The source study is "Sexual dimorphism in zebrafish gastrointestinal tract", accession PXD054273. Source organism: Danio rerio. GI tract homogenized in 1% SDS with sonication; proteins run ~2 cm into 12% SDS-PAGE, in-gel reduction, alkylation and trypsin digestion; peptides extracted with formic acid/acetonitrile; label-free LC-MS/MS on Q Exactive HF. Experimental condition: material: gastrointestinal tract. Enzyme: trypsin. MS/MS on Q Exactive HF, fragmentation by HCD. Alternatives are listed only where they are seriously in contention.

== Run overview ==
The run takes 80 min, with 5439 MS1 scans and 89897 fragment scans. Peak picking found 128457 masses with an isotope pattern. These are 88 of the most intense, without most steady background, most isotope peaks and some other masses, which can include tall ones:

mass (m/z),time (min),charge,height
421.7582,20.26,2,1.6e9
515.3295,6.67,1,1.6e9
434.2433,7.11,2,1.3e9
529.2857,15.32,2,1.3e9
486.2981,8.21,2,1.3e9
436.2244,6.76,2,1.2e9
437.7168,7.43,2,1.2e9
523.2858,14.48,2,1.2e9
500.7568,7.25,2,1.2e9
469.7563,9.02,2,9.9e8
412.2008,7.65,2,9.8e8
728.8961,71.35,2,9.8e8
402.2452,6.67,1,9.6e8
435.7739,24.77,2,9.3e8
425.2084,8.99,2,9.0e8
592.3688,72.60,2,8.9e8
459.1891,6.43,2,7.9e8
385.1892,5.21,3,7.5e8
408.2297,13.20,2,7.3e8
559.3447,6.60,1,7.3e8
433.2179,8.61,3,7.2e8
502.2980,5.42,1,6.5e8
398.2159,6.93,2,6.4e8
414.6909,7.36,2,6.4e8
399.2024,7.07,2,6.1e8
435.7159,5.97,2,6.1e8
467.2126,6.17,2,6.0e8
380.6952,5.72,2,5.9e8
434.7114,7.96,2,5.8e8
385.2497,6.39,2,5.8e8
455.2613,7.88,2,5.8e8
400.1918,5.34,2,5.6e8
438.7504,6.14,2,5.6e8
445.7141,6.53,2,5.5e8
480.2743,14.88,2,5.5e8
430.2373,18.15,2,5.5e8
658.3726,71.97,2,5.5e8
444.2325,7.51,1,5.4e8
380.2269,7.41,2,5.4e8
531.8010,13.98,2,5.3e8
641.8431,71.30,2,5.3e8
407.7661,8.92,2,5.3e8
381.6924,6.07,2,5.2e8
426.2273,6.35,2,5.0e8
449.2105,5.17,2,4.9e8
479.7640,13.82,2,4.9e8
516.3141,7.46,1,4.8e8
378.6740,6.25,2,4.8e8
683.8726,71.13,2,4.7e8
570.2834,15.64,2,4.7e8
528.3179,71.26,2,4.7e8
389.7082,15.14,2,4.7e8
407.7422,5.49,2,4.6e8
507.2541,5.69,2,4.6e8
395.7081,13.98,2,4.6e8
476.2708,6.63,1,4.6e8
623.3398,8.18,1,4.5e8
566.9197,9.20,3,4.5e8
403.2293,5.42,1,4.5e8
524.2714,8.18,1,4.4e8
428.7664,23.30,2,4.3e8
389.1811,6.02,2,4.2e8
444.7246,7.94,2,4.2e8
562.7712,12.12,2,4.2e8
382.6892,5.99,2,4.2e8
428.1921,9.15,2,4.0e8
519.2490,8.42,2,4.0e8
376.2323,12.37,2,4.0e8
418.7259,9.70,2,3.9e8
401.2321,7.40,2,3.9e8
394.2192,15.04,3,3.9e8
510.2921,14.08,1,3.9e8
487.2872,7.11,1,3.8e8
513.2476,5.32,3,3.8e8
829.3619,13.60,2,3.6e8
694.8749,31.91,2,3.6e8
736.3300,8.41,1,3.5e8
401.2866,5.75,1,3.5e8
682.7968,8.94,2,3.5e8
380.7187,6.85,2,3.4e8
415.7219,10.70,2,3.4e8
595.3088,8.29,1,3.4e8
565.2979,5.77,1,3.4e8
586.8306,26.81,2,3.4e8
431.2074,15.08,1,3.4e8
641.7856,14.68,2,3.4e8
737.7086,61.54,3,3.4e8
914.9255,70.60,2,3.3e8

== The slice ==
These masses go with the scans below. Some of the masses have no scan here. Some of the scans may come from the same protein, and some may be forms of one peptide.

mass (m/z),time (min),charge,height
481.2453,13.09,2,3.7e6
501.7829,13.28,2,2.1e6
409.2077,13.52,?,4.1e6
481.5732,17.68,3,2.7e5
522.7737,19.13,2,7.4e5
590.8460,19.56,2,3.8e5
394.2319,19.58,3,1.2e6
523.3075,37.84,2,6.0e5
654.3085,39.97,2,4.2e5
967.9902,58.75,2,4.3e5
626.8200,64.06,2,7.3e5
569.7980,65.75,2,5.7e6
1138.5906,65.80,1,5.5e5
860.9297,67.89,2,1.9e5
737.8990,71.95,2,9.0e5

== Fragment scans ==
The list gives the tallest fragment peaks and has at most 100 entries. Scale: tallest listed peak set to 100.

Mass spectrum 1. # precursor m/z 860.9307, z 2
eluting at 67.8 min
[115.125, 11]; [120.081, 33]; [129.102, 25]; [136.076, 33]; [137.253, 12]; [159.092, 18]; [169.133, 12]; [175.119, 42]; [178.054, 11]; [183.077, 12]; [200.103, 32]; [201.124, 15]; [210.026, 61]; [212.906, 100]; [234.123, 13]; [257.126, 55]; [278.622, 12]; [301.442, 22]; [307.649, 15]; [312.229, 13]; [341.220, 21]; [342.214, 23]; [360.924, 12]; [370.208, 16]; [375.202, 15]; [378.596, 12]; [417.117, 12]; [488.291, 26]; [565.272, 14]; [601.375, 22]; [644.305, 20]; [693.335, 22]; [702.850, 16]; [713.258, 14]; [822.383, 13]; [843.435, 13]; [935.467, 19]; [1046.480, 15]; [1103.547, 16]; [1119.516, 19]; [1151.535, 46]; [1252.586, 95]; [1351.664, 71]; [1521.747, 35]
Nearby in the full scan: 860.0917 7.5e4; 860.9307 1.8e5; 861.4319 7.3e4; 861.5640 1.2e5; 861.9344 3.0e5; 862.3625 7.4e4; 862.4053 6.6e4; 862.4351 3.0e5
Best match: AQGLVTSELEQFQDR, probability 99%
Fragment annotation: 175.119 = y1 | 565.272 = y4 | 693.335 = y5 | 822.383 = y6 | 935.467 = y7 | 1151.535 = y9 | 1252.586 = y10 | 1351.664 = y11 | 1521.747 = y13 | 200.103 = b2 | 257.126 = b3 | 370.208 = b4 | 1046.480 = y8-H2O | 183.077 = b2-NH3 | 342.214 = a4 | 201.124 = int(VT) | 120.081 = imm F

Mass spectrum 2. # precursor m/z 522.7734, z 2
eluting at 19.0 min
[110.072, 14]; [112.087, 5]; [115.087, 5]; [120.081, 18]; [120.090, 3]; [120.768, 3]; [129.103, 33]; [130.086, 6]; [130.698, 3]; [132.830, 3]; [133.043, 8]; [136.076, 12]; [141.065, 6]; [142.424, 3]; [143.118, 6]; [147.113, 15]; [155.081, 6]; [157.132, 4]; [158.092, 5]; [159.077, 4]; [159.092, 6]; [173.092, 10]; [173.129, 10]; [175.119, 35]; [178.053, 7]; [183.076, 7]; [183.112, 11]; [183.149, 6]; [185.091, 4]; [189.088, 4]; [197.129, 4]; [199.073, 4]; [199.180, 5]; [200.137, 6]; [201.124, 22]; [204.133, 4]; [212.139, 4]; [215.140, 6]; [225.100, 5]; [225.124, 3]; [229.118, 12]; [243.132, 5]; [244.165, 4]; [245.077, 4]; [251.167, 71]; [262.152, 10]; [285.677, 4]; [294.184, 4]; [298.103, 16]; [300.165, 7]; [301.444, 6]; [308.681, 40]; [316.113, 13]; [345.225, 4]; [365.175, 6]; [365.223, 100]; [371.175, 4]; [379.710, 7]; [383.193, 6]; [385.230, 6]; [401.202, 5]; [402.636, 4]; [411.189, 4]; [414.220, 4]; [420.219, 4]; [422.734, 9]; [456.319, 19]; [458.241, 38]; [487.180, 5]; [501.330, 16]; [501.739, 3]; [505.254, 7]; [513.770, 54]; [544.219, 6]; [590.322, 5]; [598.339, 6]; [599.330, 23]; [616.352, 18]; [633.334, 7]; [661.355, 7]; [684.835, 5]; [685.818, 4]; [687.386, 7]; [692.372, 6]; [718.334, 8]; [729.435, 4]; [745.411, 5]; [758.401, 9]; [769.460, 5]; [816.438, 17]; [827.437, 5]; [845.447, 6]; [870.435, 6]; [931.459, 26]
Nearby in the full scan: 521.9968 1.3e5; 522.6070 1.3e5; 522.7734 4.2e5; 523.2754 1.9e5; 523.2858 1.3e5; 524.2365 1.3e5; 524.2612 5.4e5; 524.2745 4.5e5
Best match: IDEAC[+57.0215]PLVK, probability 95%
Fragment annotation: 147.113 = y1 | 456.319 = y4 | 616.352 = y5 | 308.681 = y5 2+ | 687.386 = y6 | 816.438 = y7 | 931.459 = y8 | 229.118 = b2 | 129.103 = y1-H2O | 130.086 = y1-NH3 | 599.330 = y5-NH3 | 300.165 = y5-NH3 2+ | 411.189 = b4-H2O | 201.124 = a2 | 513.770 = prec-H2O 2+ | 298.103 = int(DEA-H2O) | 316.113 = int(DEA) | 371.175 = int(C[+57.0215]PL) | 133.043 = imm C(cam)

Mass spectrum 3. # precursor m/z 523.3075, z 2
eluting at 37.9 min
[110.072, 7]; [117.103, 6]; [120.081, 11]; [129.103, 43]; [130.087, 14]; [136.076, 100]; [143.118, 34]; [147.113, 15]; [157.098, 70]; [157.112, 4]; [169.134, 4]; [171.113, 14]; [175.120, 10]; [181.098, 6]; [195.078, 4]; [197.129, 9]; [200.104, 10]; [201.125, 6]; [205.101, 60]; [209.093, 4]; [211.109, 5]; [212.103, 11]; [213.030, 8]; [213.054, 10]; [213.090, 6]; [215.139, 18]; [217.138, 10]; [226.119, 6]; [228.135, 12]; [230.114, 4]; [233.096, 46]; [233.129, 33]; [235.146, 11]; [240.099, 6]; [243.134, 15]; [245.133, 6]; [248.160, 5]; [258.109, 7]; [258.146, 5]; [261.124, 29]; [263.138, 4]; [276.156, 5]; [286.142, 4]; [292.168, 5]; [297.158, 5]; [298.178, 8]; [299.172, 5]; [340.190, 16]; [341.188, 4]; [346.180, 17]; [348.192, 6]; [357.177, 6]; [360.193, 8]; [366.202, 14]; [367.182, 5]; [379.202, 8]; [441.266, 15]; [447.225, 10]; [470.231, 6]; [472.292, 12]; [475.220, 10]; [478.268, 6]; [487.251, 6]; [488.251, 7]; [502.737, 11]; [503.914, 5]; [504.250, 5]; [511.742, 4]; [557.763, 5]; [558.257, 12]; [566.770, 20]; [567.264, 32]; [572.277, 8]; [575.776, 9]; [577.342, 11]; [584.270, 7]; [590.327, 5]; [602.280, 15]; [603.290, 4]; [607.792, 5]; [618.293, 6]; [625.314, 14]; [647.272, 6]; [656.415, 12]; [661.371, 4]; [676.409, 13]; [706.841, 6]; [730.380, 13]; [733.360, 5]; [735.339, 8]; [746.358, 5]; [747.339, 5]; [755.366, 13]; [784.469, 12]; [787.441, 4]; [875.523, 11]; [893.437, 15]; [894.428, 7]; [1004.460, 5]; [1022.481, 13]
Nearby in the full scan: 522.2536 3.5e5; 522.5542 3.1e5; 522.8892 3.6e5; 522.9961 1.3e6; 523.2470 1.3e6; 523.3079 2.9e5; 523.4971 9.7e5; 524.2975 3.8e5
Best match: GIAQVVVMTK, probability 90%
Fragment annotation: 147.113 = y1 | 248.160 = y2 | 379.202 = y3 | 478.268 = y4 | 577.342 = y5 | 676.409 = y6 | 171.113 = b2 | 129.103 = y1-H2O | 130.087 = y1-NH3 | 787.441 = y7-NH3 | 143.118 = a2

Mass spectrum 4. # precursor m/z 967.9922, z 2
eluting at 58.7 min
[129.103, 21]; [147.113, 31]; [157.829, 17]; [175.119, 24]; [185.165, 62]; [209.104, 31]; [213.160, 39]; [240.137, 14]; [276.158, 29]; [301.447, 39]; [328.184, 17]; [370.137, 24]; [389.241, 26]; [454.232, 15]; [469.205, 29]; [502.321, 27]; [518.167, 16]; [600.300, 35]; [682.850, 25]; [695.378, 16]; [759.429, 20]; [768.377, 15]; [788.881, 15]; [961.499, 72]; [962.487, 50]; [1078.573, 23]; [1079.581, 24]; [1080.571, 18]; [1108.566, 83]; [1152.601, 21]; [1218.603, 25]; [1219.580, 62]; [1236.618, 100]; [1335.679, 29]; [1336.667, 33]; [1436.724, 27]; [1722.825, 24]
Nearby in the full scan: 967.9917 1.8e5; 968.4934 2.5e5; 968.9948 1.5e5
Best match: VIDGNTVQFSDEQLIEK, probability 99%
Fragment annotation: 147.113 = y1 | 276.158 = y2 | 389.241 = y3 | 502.321 = y4 | 759.429 = y6 | 961.499 = y8 | 1108.566 = y9 | 1236.618 = y10 | 1335.679 = y11 | 1436.724 = y12 | 1722.825 = y15 | 213.160 = b2 | 328.184 = b3 | 600.300 = b6 | 129.103 = y1-H2O | 1218.603 = y10-H2O | 1219.580 = y10-NH3 | 185.165 = a2

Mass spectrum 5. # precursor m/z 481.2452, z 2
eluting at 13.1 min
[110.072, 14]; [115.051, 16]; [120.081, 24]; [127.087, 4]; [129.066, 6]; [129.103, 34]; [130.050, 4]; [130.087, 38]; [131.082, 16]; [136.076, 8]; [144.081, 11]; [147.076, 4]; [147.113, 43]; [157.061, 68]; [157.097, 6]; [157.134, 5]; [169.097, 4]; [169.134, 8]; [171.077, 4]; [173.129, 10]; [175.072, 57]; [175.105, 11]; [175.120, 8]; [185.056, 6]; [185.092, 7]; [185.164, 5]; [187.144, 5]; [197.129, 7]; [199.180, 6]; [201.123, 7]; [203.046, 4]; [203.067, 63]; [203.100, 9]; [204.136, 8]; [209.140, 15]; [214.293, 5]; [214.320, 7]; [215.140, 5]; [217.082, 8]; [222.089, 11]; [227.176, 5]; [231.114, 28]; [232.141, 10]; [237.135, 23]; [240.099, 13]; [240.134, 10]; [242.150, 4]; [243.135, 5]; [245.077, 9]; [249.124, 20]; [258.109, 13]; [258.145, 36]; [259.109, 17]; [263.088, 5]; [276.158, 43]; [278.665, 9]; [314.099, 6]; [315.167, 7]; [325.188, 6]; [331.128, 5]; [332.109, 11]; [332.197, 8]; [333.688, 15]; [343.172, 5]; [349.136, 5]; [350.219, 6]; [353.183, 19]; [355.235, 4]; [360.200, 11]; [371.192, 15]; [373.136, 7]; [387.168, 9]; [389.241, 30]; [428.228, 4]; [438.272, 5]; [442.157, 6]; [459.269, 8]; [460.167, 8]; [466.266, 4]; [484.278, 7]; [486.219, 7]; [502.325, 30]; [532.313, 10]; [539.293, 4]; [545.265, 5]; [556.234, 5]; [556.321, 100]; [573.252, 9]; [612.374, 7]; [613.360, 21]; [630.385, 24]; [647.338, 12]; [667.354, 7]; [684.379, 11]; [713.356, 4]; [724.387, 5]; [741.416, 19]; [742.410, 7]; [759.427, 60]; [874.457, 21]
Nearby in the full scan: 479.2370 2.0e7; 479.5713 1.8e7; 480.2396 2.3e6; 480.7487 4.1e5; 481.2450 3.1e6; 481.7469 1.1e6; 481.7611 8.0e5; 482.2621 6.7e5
Compared with scan 4, the neutral mass is about 973.49 Da lighter. Shared peaks include scan 4's y1, y2, y3, y4 and y6.
Best match: SDEQLIEK, probability 99%
Fragment annotation: 147.113 = y1 | 276.158 = y2 | 389.241 = y3 | 502.325 = y4 | 630.385 = y5 | 759.427 = y6 | 874.457 = y7 | 203.067 = b2 | 332.109 = b3 | 460.167 = b4 | 573.252 = b5 | 129.103 = y1-H2O | 130.087 = y1-NH3 | 258.145 = y2-H2O | 612.374 = y5-H2O | 613.360 = y5-NH3 | 741.416 = y6-H2O | 185.056 = b2-H2O | 314.099 = b3-H2O | 442.157 = b4-H2O | 175.072 = a2 | 353.183 = int(EQL-H2O) | 355.235 = int(QLI) | 371.192 = int(EQL) | 373.136 = int(DEQ) | 484.278 = int(EQLI) | 486.219 = int(DEQL)

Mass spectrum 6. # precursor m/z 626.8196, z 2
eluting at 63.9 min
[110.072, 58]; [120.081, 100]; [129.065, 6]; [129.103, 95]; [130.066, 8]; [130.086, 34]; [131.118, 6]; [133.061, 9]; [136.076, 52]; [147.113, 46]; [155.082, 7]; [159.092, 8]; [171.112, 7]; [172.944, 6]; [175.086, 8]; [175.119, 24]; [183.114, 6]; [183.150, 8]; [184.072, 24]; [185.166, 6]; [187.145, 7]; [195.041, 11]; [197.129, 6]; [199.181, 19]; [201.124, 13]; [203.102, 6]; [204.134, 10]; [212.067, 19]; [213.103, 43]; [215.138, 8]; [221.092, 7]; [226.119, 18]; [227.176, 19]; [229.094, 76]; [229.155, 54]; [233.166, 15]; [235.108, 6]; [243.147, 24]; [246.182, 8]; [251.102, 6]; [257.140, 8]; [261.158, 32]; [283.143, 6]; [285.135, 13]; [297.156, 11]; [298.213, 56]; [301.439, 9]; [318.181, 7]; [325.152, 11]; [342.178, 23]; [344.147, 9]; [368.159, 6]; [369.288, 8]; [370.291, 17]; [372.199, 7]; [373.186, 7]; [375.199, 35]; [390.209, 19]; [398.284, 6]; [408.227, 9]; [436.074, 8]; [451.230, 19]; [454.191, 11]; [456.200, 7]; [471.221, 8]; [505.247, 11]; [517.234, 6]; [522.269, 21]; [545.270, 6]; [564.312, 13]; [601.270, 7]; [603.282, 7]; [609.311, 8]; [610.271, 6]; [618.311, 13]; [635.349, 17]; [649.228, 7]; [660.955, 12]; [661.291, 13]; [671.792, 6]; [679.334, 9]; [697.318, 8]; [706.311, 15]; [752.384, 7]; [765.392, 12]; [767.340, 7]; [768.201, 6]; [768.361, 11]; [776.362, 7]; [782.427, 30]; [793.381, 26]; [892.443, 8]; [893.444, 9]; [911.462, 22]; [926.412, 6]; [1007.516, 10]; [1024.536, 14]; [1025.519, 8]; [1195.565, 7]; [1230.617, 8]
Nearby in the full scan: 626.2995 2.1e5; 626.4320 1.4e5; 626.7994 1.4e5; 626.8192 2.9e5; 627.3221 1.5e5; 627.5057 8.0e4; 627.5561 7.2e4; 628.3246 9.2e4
Best match: NNLEFLFNKN, probability 99%
Fragment annotation: 133.061 = y1 | 261.158 = y2 | 375.199 = y3 | 522.269 = y4 | 635.349 = y5 | 318.181 = y5 2+ | 782.427 = y6 | 911.462 = y7 | 1024.536 = y8 | 229.094 = b2 | 342.178 = b3 | 471.221 = b4 | 243.147 = y2-H2O | 505.247 = y4-NH3 | 765.392 = y6-NH3 | 893.444 = y7-H2O | 1007.516 = y8-NH3 | 212.067 = b2-NH3 | 325.152 = b3-NH3 | 454.191 = b4-NH3 | 601.270 = b5-NH3 | 618.311 = prec-NH3 2+ | 408.227 = int(FLF) | 120.081 = imm F

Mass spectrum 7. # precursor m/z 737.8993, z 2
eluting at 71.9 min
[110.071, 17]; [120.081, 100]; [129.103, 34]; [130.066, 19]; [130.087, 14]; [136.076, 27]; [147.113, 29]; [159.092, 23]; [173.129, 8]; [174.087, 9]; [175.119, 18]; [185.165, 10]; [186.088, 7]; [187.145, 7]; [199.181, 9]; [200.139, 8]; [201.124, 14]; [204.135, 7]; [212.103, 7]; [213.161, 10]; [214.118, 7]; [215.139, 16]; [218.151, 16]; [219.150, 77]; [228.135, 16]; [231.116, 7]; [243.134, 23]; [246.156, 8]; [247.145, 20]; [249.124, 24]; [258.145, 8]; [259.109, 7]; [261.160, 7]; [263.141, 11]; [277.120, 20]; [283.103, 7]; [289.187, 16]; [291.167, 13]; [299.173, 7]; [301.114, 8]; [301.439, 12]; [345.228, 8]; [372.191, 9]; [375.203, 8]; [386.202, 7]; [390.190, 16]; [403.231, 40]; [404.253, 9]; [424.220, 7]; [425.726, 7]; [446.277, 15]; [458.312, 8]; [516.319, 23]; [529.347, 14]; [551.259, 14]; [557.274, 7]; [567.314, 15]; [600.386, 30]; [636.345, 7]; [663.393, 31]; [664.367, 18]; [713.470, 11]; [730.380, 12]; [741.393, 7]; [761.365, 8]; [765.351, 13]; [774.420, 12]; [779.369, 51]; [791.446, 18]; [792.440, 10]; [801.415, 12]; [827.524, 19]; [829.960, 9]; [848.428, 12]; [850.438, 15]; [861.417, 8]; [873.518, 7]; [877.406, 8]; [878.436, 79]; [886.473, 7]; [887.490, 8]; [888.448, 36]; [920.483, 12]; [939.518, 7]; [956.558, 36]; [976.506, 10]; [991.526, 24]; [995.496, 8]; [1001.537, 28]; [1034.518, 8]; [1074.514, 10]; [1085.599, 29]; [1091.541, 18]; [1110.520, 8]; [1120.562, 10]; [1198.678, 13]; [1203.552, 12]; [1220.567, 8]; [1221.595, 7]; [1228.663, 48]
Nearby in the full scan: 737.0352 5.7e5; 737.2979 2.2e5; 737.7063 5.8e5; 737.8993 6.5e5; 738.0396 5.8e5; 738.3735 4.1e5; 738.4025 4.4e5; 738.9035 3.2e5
Best match: FVGGLLSAYYLSGK, probability 99%
Fragment annotation: 147.113 = y1 | 204.135 = y2 | 291.167 = y3 | 404.253 = y4 | 567.314 = y5 | 730.380 = y6 | 801.415 = y7 | 888.448 = y8 | 1001.537 = y9 | 1228.663 = y12 | 664.367 = y13 2+ | 247.145 = b2 | 129.103 = y1-H2O | 130.087 = y1-NH3 | 219.150 = a2 | 214.118 = int(VGG) | 228.135 = int(GGL) | 258.145 = int(LSG) | 120.081 = imm F | 136.076 = imm Y

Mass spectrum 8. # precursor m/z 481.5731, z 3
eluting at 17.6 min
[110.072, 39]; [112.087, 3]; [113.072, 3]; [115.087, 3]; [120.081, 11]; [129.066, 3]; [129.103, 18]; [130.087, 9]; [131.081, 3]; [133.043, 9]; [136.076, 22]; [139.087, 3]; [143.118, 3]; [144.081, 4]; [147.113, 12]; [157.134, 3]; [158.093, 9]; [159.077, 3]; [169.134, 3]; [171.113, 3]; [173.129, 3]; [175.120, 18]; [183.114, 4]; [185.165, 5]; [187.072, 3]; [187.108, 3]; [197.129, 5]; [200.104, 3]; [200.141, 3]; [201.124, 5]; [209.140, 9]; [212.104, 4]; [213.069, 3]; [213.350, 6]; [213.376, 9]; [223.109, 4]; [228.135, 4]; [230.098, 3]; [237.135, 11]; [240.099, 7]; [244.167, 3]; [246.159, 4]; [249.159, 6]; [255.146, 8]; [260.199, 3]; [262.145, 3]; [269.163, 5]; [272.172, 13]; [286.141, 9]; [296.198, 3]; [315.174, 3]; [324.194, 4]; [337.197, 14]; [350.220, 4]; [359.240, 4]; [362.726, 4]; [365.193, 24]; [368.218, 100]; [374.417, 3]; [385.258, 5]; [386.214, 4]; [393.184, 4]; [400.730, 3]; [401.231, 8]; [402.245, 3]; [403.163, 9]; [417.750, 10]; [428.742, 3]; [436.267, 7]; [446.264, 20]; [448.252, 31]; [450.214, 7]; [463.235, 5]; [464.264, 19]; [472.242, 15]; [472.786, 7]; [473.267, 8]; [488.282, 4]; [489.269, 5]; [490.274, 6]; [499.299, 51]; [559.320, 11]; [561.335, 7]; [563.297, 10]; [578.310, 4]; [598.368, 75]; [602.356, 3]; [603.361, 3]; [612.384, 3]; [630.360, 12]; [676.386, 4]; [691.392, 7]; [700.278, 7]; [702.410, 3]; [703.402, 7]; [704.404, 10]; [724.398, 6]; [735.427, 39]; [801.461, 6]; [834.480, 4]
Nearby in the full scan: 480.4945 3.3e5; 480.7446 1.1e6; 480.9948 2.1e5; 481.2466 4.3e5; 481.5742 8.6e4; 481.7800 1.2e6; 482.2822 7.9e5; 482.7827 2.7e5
Best match: TGHQM[+15.9949]ELAAEIAR, probability 85% / another sequence or form, probability 15%
Fragment annotation: 175.120 = y1 | 246.159 = y2 | 359.240 = y3 | 488.282 = y4 | 559.320 = y5 | 630.360 = y6 | 159.077 = b2 | 700.278 = b6 | 158.093 = y1-NH3 | 131.081 = a2 | 110.072 = imm H | 112.087 = imm R-NH3
Apparently also in the isolation window: AGVHVNLPR, 2+, precursor 481.78. Ions: 129.066 = b2 | 228.135 = b3 | 272.172 = y2 | 365.193 = b4 | 385.258 = y3 | 464.264 = b5 | 499.299 = y4 | 578.310 = b6 | 598.368 = y5 | 691.392 = b7 | 735.427 = y6

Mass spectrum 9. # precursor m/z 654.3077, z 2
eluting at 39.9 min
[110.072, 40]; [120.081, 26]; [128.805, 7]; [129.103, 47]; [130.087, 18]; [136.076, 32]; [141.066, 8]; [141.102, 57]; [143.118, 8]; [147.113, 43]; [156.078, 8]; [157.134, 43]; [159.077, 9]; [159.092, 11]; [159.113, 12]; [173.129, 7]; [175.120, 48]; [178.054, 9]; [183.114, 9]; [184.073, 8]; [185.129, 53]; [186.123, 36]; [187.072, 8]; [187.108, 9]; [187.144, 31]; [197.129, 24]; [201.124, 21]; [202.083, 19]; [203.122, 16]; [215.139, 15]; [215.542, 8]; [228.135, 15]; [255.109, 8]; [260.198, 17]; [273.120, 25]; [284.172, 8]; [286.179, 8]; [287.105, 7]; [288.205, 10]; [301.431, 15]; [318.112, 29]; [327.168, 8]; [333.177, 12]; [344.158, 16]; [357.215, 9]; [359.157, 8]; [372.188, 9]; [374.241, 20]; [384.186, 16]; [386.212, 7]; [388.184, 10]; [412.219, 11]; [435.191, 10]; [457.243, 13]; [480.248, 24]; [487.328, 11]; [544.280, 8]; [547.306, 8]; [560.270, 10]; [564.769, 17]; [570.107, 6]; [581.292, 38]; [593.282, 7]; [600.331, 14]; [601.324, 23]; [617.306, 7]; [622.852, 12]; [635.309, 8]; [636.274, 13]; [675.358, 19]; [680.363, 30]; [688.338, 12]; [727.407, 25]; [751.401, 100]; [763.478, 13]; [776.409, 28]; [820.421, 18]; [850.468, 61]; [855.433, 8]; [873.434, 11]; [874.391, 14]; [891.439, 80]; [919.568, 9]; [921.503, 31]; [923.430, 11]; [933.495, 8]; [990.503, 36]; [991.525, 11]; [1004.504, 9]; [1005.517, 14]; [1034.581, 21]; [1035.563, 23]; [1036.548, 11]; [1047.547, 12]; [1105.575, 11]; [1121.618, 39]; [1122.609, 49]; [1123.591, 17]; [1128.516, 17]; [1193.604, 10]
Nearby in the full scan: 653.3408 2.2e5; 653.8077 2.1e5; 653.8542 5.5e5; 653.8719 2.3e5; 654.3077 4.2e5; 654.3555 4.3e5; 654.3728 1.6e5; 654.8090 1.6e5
Best match: ADMVDTQQLMR, probability 90%
Fragment annotation: 175.120 = y1 | 547.306 = y4 | 675.358 = y5 | 776.409 = y6 | 891.439 = y7 | 990.503 = y8 | 187.072 = b2 | 318.112 = b3 | 873.434 = y7-H2O | 159.077 = a2

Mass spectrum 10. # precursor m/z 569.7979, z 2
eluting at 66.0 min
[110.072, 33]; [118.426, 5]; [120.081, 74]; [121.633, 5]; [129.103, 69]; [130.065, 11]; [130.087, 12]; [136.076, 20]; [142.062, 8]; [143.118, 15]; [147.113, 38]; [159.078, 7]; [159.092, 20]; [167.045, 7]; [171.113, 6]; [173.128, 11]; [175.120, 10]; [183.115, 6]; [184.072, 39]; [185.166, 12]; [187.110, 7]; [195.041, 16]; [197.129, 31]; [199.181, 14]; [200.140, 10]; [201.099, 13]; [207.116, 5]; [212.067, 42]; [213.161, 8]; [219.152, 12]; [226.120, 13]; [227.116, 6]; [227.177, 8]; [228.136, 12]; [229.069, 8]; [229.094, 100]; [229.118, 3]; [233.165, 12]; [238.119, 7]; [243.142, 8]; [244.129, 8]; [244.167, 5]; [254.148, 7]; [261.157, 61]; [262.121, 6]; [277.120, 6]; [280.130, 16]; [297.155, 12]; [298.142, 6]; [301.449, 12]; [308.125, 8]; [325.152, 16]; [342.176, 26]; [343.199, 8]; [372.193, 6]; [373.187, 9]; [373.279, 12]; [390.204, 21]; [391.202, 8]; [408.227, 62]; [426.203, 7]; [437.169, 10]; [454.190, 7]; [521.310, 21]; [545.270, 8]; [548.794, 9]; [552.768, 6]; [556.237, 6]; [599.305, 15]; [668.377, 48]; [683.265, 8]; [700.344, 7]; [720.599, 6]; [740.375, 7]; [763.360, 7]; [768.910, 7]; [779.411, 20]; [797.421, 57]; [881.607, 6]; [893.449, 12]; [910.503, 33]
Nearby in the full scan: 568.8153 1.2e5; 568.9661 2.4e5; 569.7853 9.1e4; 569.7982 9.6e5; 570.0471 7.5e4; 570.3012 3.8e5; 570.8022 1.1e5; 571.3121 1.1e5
Against scan 6, the neutral mass is about 114.04 Da lighter. The peaks in common include scan 6's b2 and b3. Shifted by that mass: that scan's y2 to 147.113 (y1 here), y3 to 261.157 (y2 here), y4 to 408.227 (y3 here), y5 to 521.310 (y4 here), y6 to 668.377 (y5 here).
Best match: NNLEFLFNK, probability 99%
Fragment annotation: 147.113 = y1 | 261.157 = y2 | 408.227 = y3 | 521.310 = y4 | 668.377 = y5 | 797.421 = y6 | 910.503 = y7 | 229.094 = b2 | 342.176 = b3 | 129.103 = y1-H2O | 130.087 = y1-NH3 | 244.129 = y2-NH3 | 391.202 = y3-NH3 | 779.411 = y6-H2O | 390.204 = y6-H2O 2+ | 212.067 = b2-NH3 | 325.152 = b3-NH3 | 454.190 = b4-NH3 | 201.099 = a2 | 200.140 = int(NL-CO) | 228.136 = int(NL) | 262.121 = int(FN) | 277.120 = int(EF) | 120.081 = imm F

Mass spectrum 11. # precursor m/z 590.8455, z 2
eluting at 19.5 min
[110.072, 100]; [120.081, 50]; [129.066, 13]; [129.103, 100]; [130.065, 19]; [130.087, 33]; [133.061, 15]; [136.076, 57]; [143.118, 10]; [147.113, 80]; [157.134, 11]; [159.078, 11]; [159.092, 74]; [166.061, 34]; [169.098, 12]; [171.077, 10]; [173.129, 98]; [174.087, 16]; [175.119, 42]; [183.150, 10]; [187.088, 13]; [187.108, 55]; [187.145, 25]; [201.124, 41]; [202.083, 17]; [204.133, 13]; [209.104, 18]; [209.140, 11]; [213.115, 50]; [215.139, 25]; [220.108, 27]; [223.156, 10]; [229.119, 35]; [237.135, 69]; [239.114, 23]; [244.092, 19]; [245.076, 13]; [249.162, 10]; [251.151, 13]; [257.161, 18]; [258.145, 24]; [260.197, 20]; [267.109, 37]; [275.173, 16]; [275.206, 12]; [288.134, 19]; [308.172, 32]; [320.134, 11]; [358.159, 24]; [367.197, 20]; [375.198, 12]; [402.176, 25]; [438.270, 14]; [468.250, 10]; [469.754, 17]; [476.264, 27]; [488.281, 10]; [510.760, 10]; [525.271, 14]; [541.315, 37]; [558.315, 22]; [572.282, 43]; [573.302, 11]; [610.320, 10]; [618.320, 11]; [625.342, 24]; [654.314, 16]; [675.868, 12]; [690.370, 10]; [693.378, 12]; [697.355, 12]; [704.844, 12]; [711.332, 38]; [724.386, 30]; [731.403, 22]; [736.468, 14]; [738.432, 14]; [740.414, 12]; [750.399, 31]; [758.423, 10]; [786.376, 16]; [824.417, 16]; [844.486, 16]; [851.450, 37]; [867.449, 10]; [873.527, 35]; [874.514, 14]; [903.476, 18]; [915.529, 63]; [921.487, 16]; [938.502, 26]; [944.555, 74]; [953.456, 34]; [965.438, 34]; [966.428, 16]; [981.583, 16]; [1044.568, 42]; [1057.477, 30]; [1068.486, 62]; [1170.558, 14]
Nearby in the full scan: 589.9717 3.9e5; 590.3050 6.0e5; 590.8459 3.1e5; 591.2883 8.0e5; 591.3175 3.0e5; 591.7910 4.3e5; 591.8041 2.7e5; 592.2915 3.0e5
Best match: VHAHIISYLK, probability 99%
Fragment annotation: 147.113 = y1 | 260.197 = y2 | 736.468 = y6 | 873.527 = y7 | 944.555 = y8 | 541.315 = y9 2+ | 237.135 = b2 | 308.172 = b3 | 558.315 = b5 | 758.423 = b7 | 921.487 = b8 | 129.103 = y1-H2O | 130.087 = y1-NH3 | 740.414 = b7-H2O | 903.476 = b8-H2O | 209.140 = a2 | 110.072 = imm H | 136.076 = imm Y
Apparently also in the isolation window: IDEINETYGK, 2+, precursor 591.29. Ions: 204.133 = y2 | 229.119 = b2 | 358.159 = b3 | 367.197 = y3 | 711.332 = y6 | 824.417 = y7 | 953.456 = y8 | 1068.486 = y9

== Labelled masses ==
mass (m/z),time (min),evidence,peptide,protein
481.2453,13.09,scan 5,SDEQLIEK,ifi44a6
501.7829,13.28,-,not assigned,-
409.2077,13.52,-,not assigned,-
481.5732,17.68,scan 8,TGHQM[+15.9949]ELAAEIAR,man1a1
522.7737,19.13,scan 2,IDEAC[+57.0215]PLVK,ifi44a6
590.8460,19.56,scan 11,VHAHIISYLK,ehd2b
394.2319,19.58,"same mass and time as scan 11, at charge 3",VHAHIISYLK,ehd2b
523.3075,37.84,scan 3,GIAQVVVMTK,ifi44a6
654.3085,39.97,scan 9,ADMVDTQQLMR,ehd2b
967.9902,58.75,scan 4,VIDGNTVQFSDEQLIEK,ifi44a6
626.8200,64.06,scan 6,NNLEFLFNKN,magt1
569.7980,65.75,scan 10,NNLEFLFNK,magt1
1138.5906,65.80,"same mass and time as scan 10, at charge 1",NNLEFLFNK,magt1
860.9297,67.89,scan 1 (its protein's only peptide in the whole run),AQGLVTSELEQFQDR,fam136a (rests on one peptide)
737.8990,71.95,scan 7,FVGGLLSAYYLSGK,man1a1

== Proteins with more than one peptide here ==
- Scans 2, 3, 4 and 5: 4 peptides of Uncharacterized protein LOC326081 (ifi44a6, A0AB13A994). These scans cover residues 186-202 and 214-232 of its 307 residues.
- Scans 6 and 10: 2 peptides of Dolichyl-diphosphooligosaccharide--protein glycosyltransferase subunit MAGT1 (magt1, Q7ZV50). These scans cover residues 201-210 of its 328 residues.
- Scans 7 and 8: 2 peptides of alpha-1,2-Mannosidase (man1a1, Q5RHM7). These scans cover residues 250-263 and 459-471 of its 618 residues.
- Scans 9 and 11: 2 peptides of EH domain-containing protein 2b (ehd2b, Q6P3J7). These scans cover residues 219-229 and 304-313 of its 543 residues.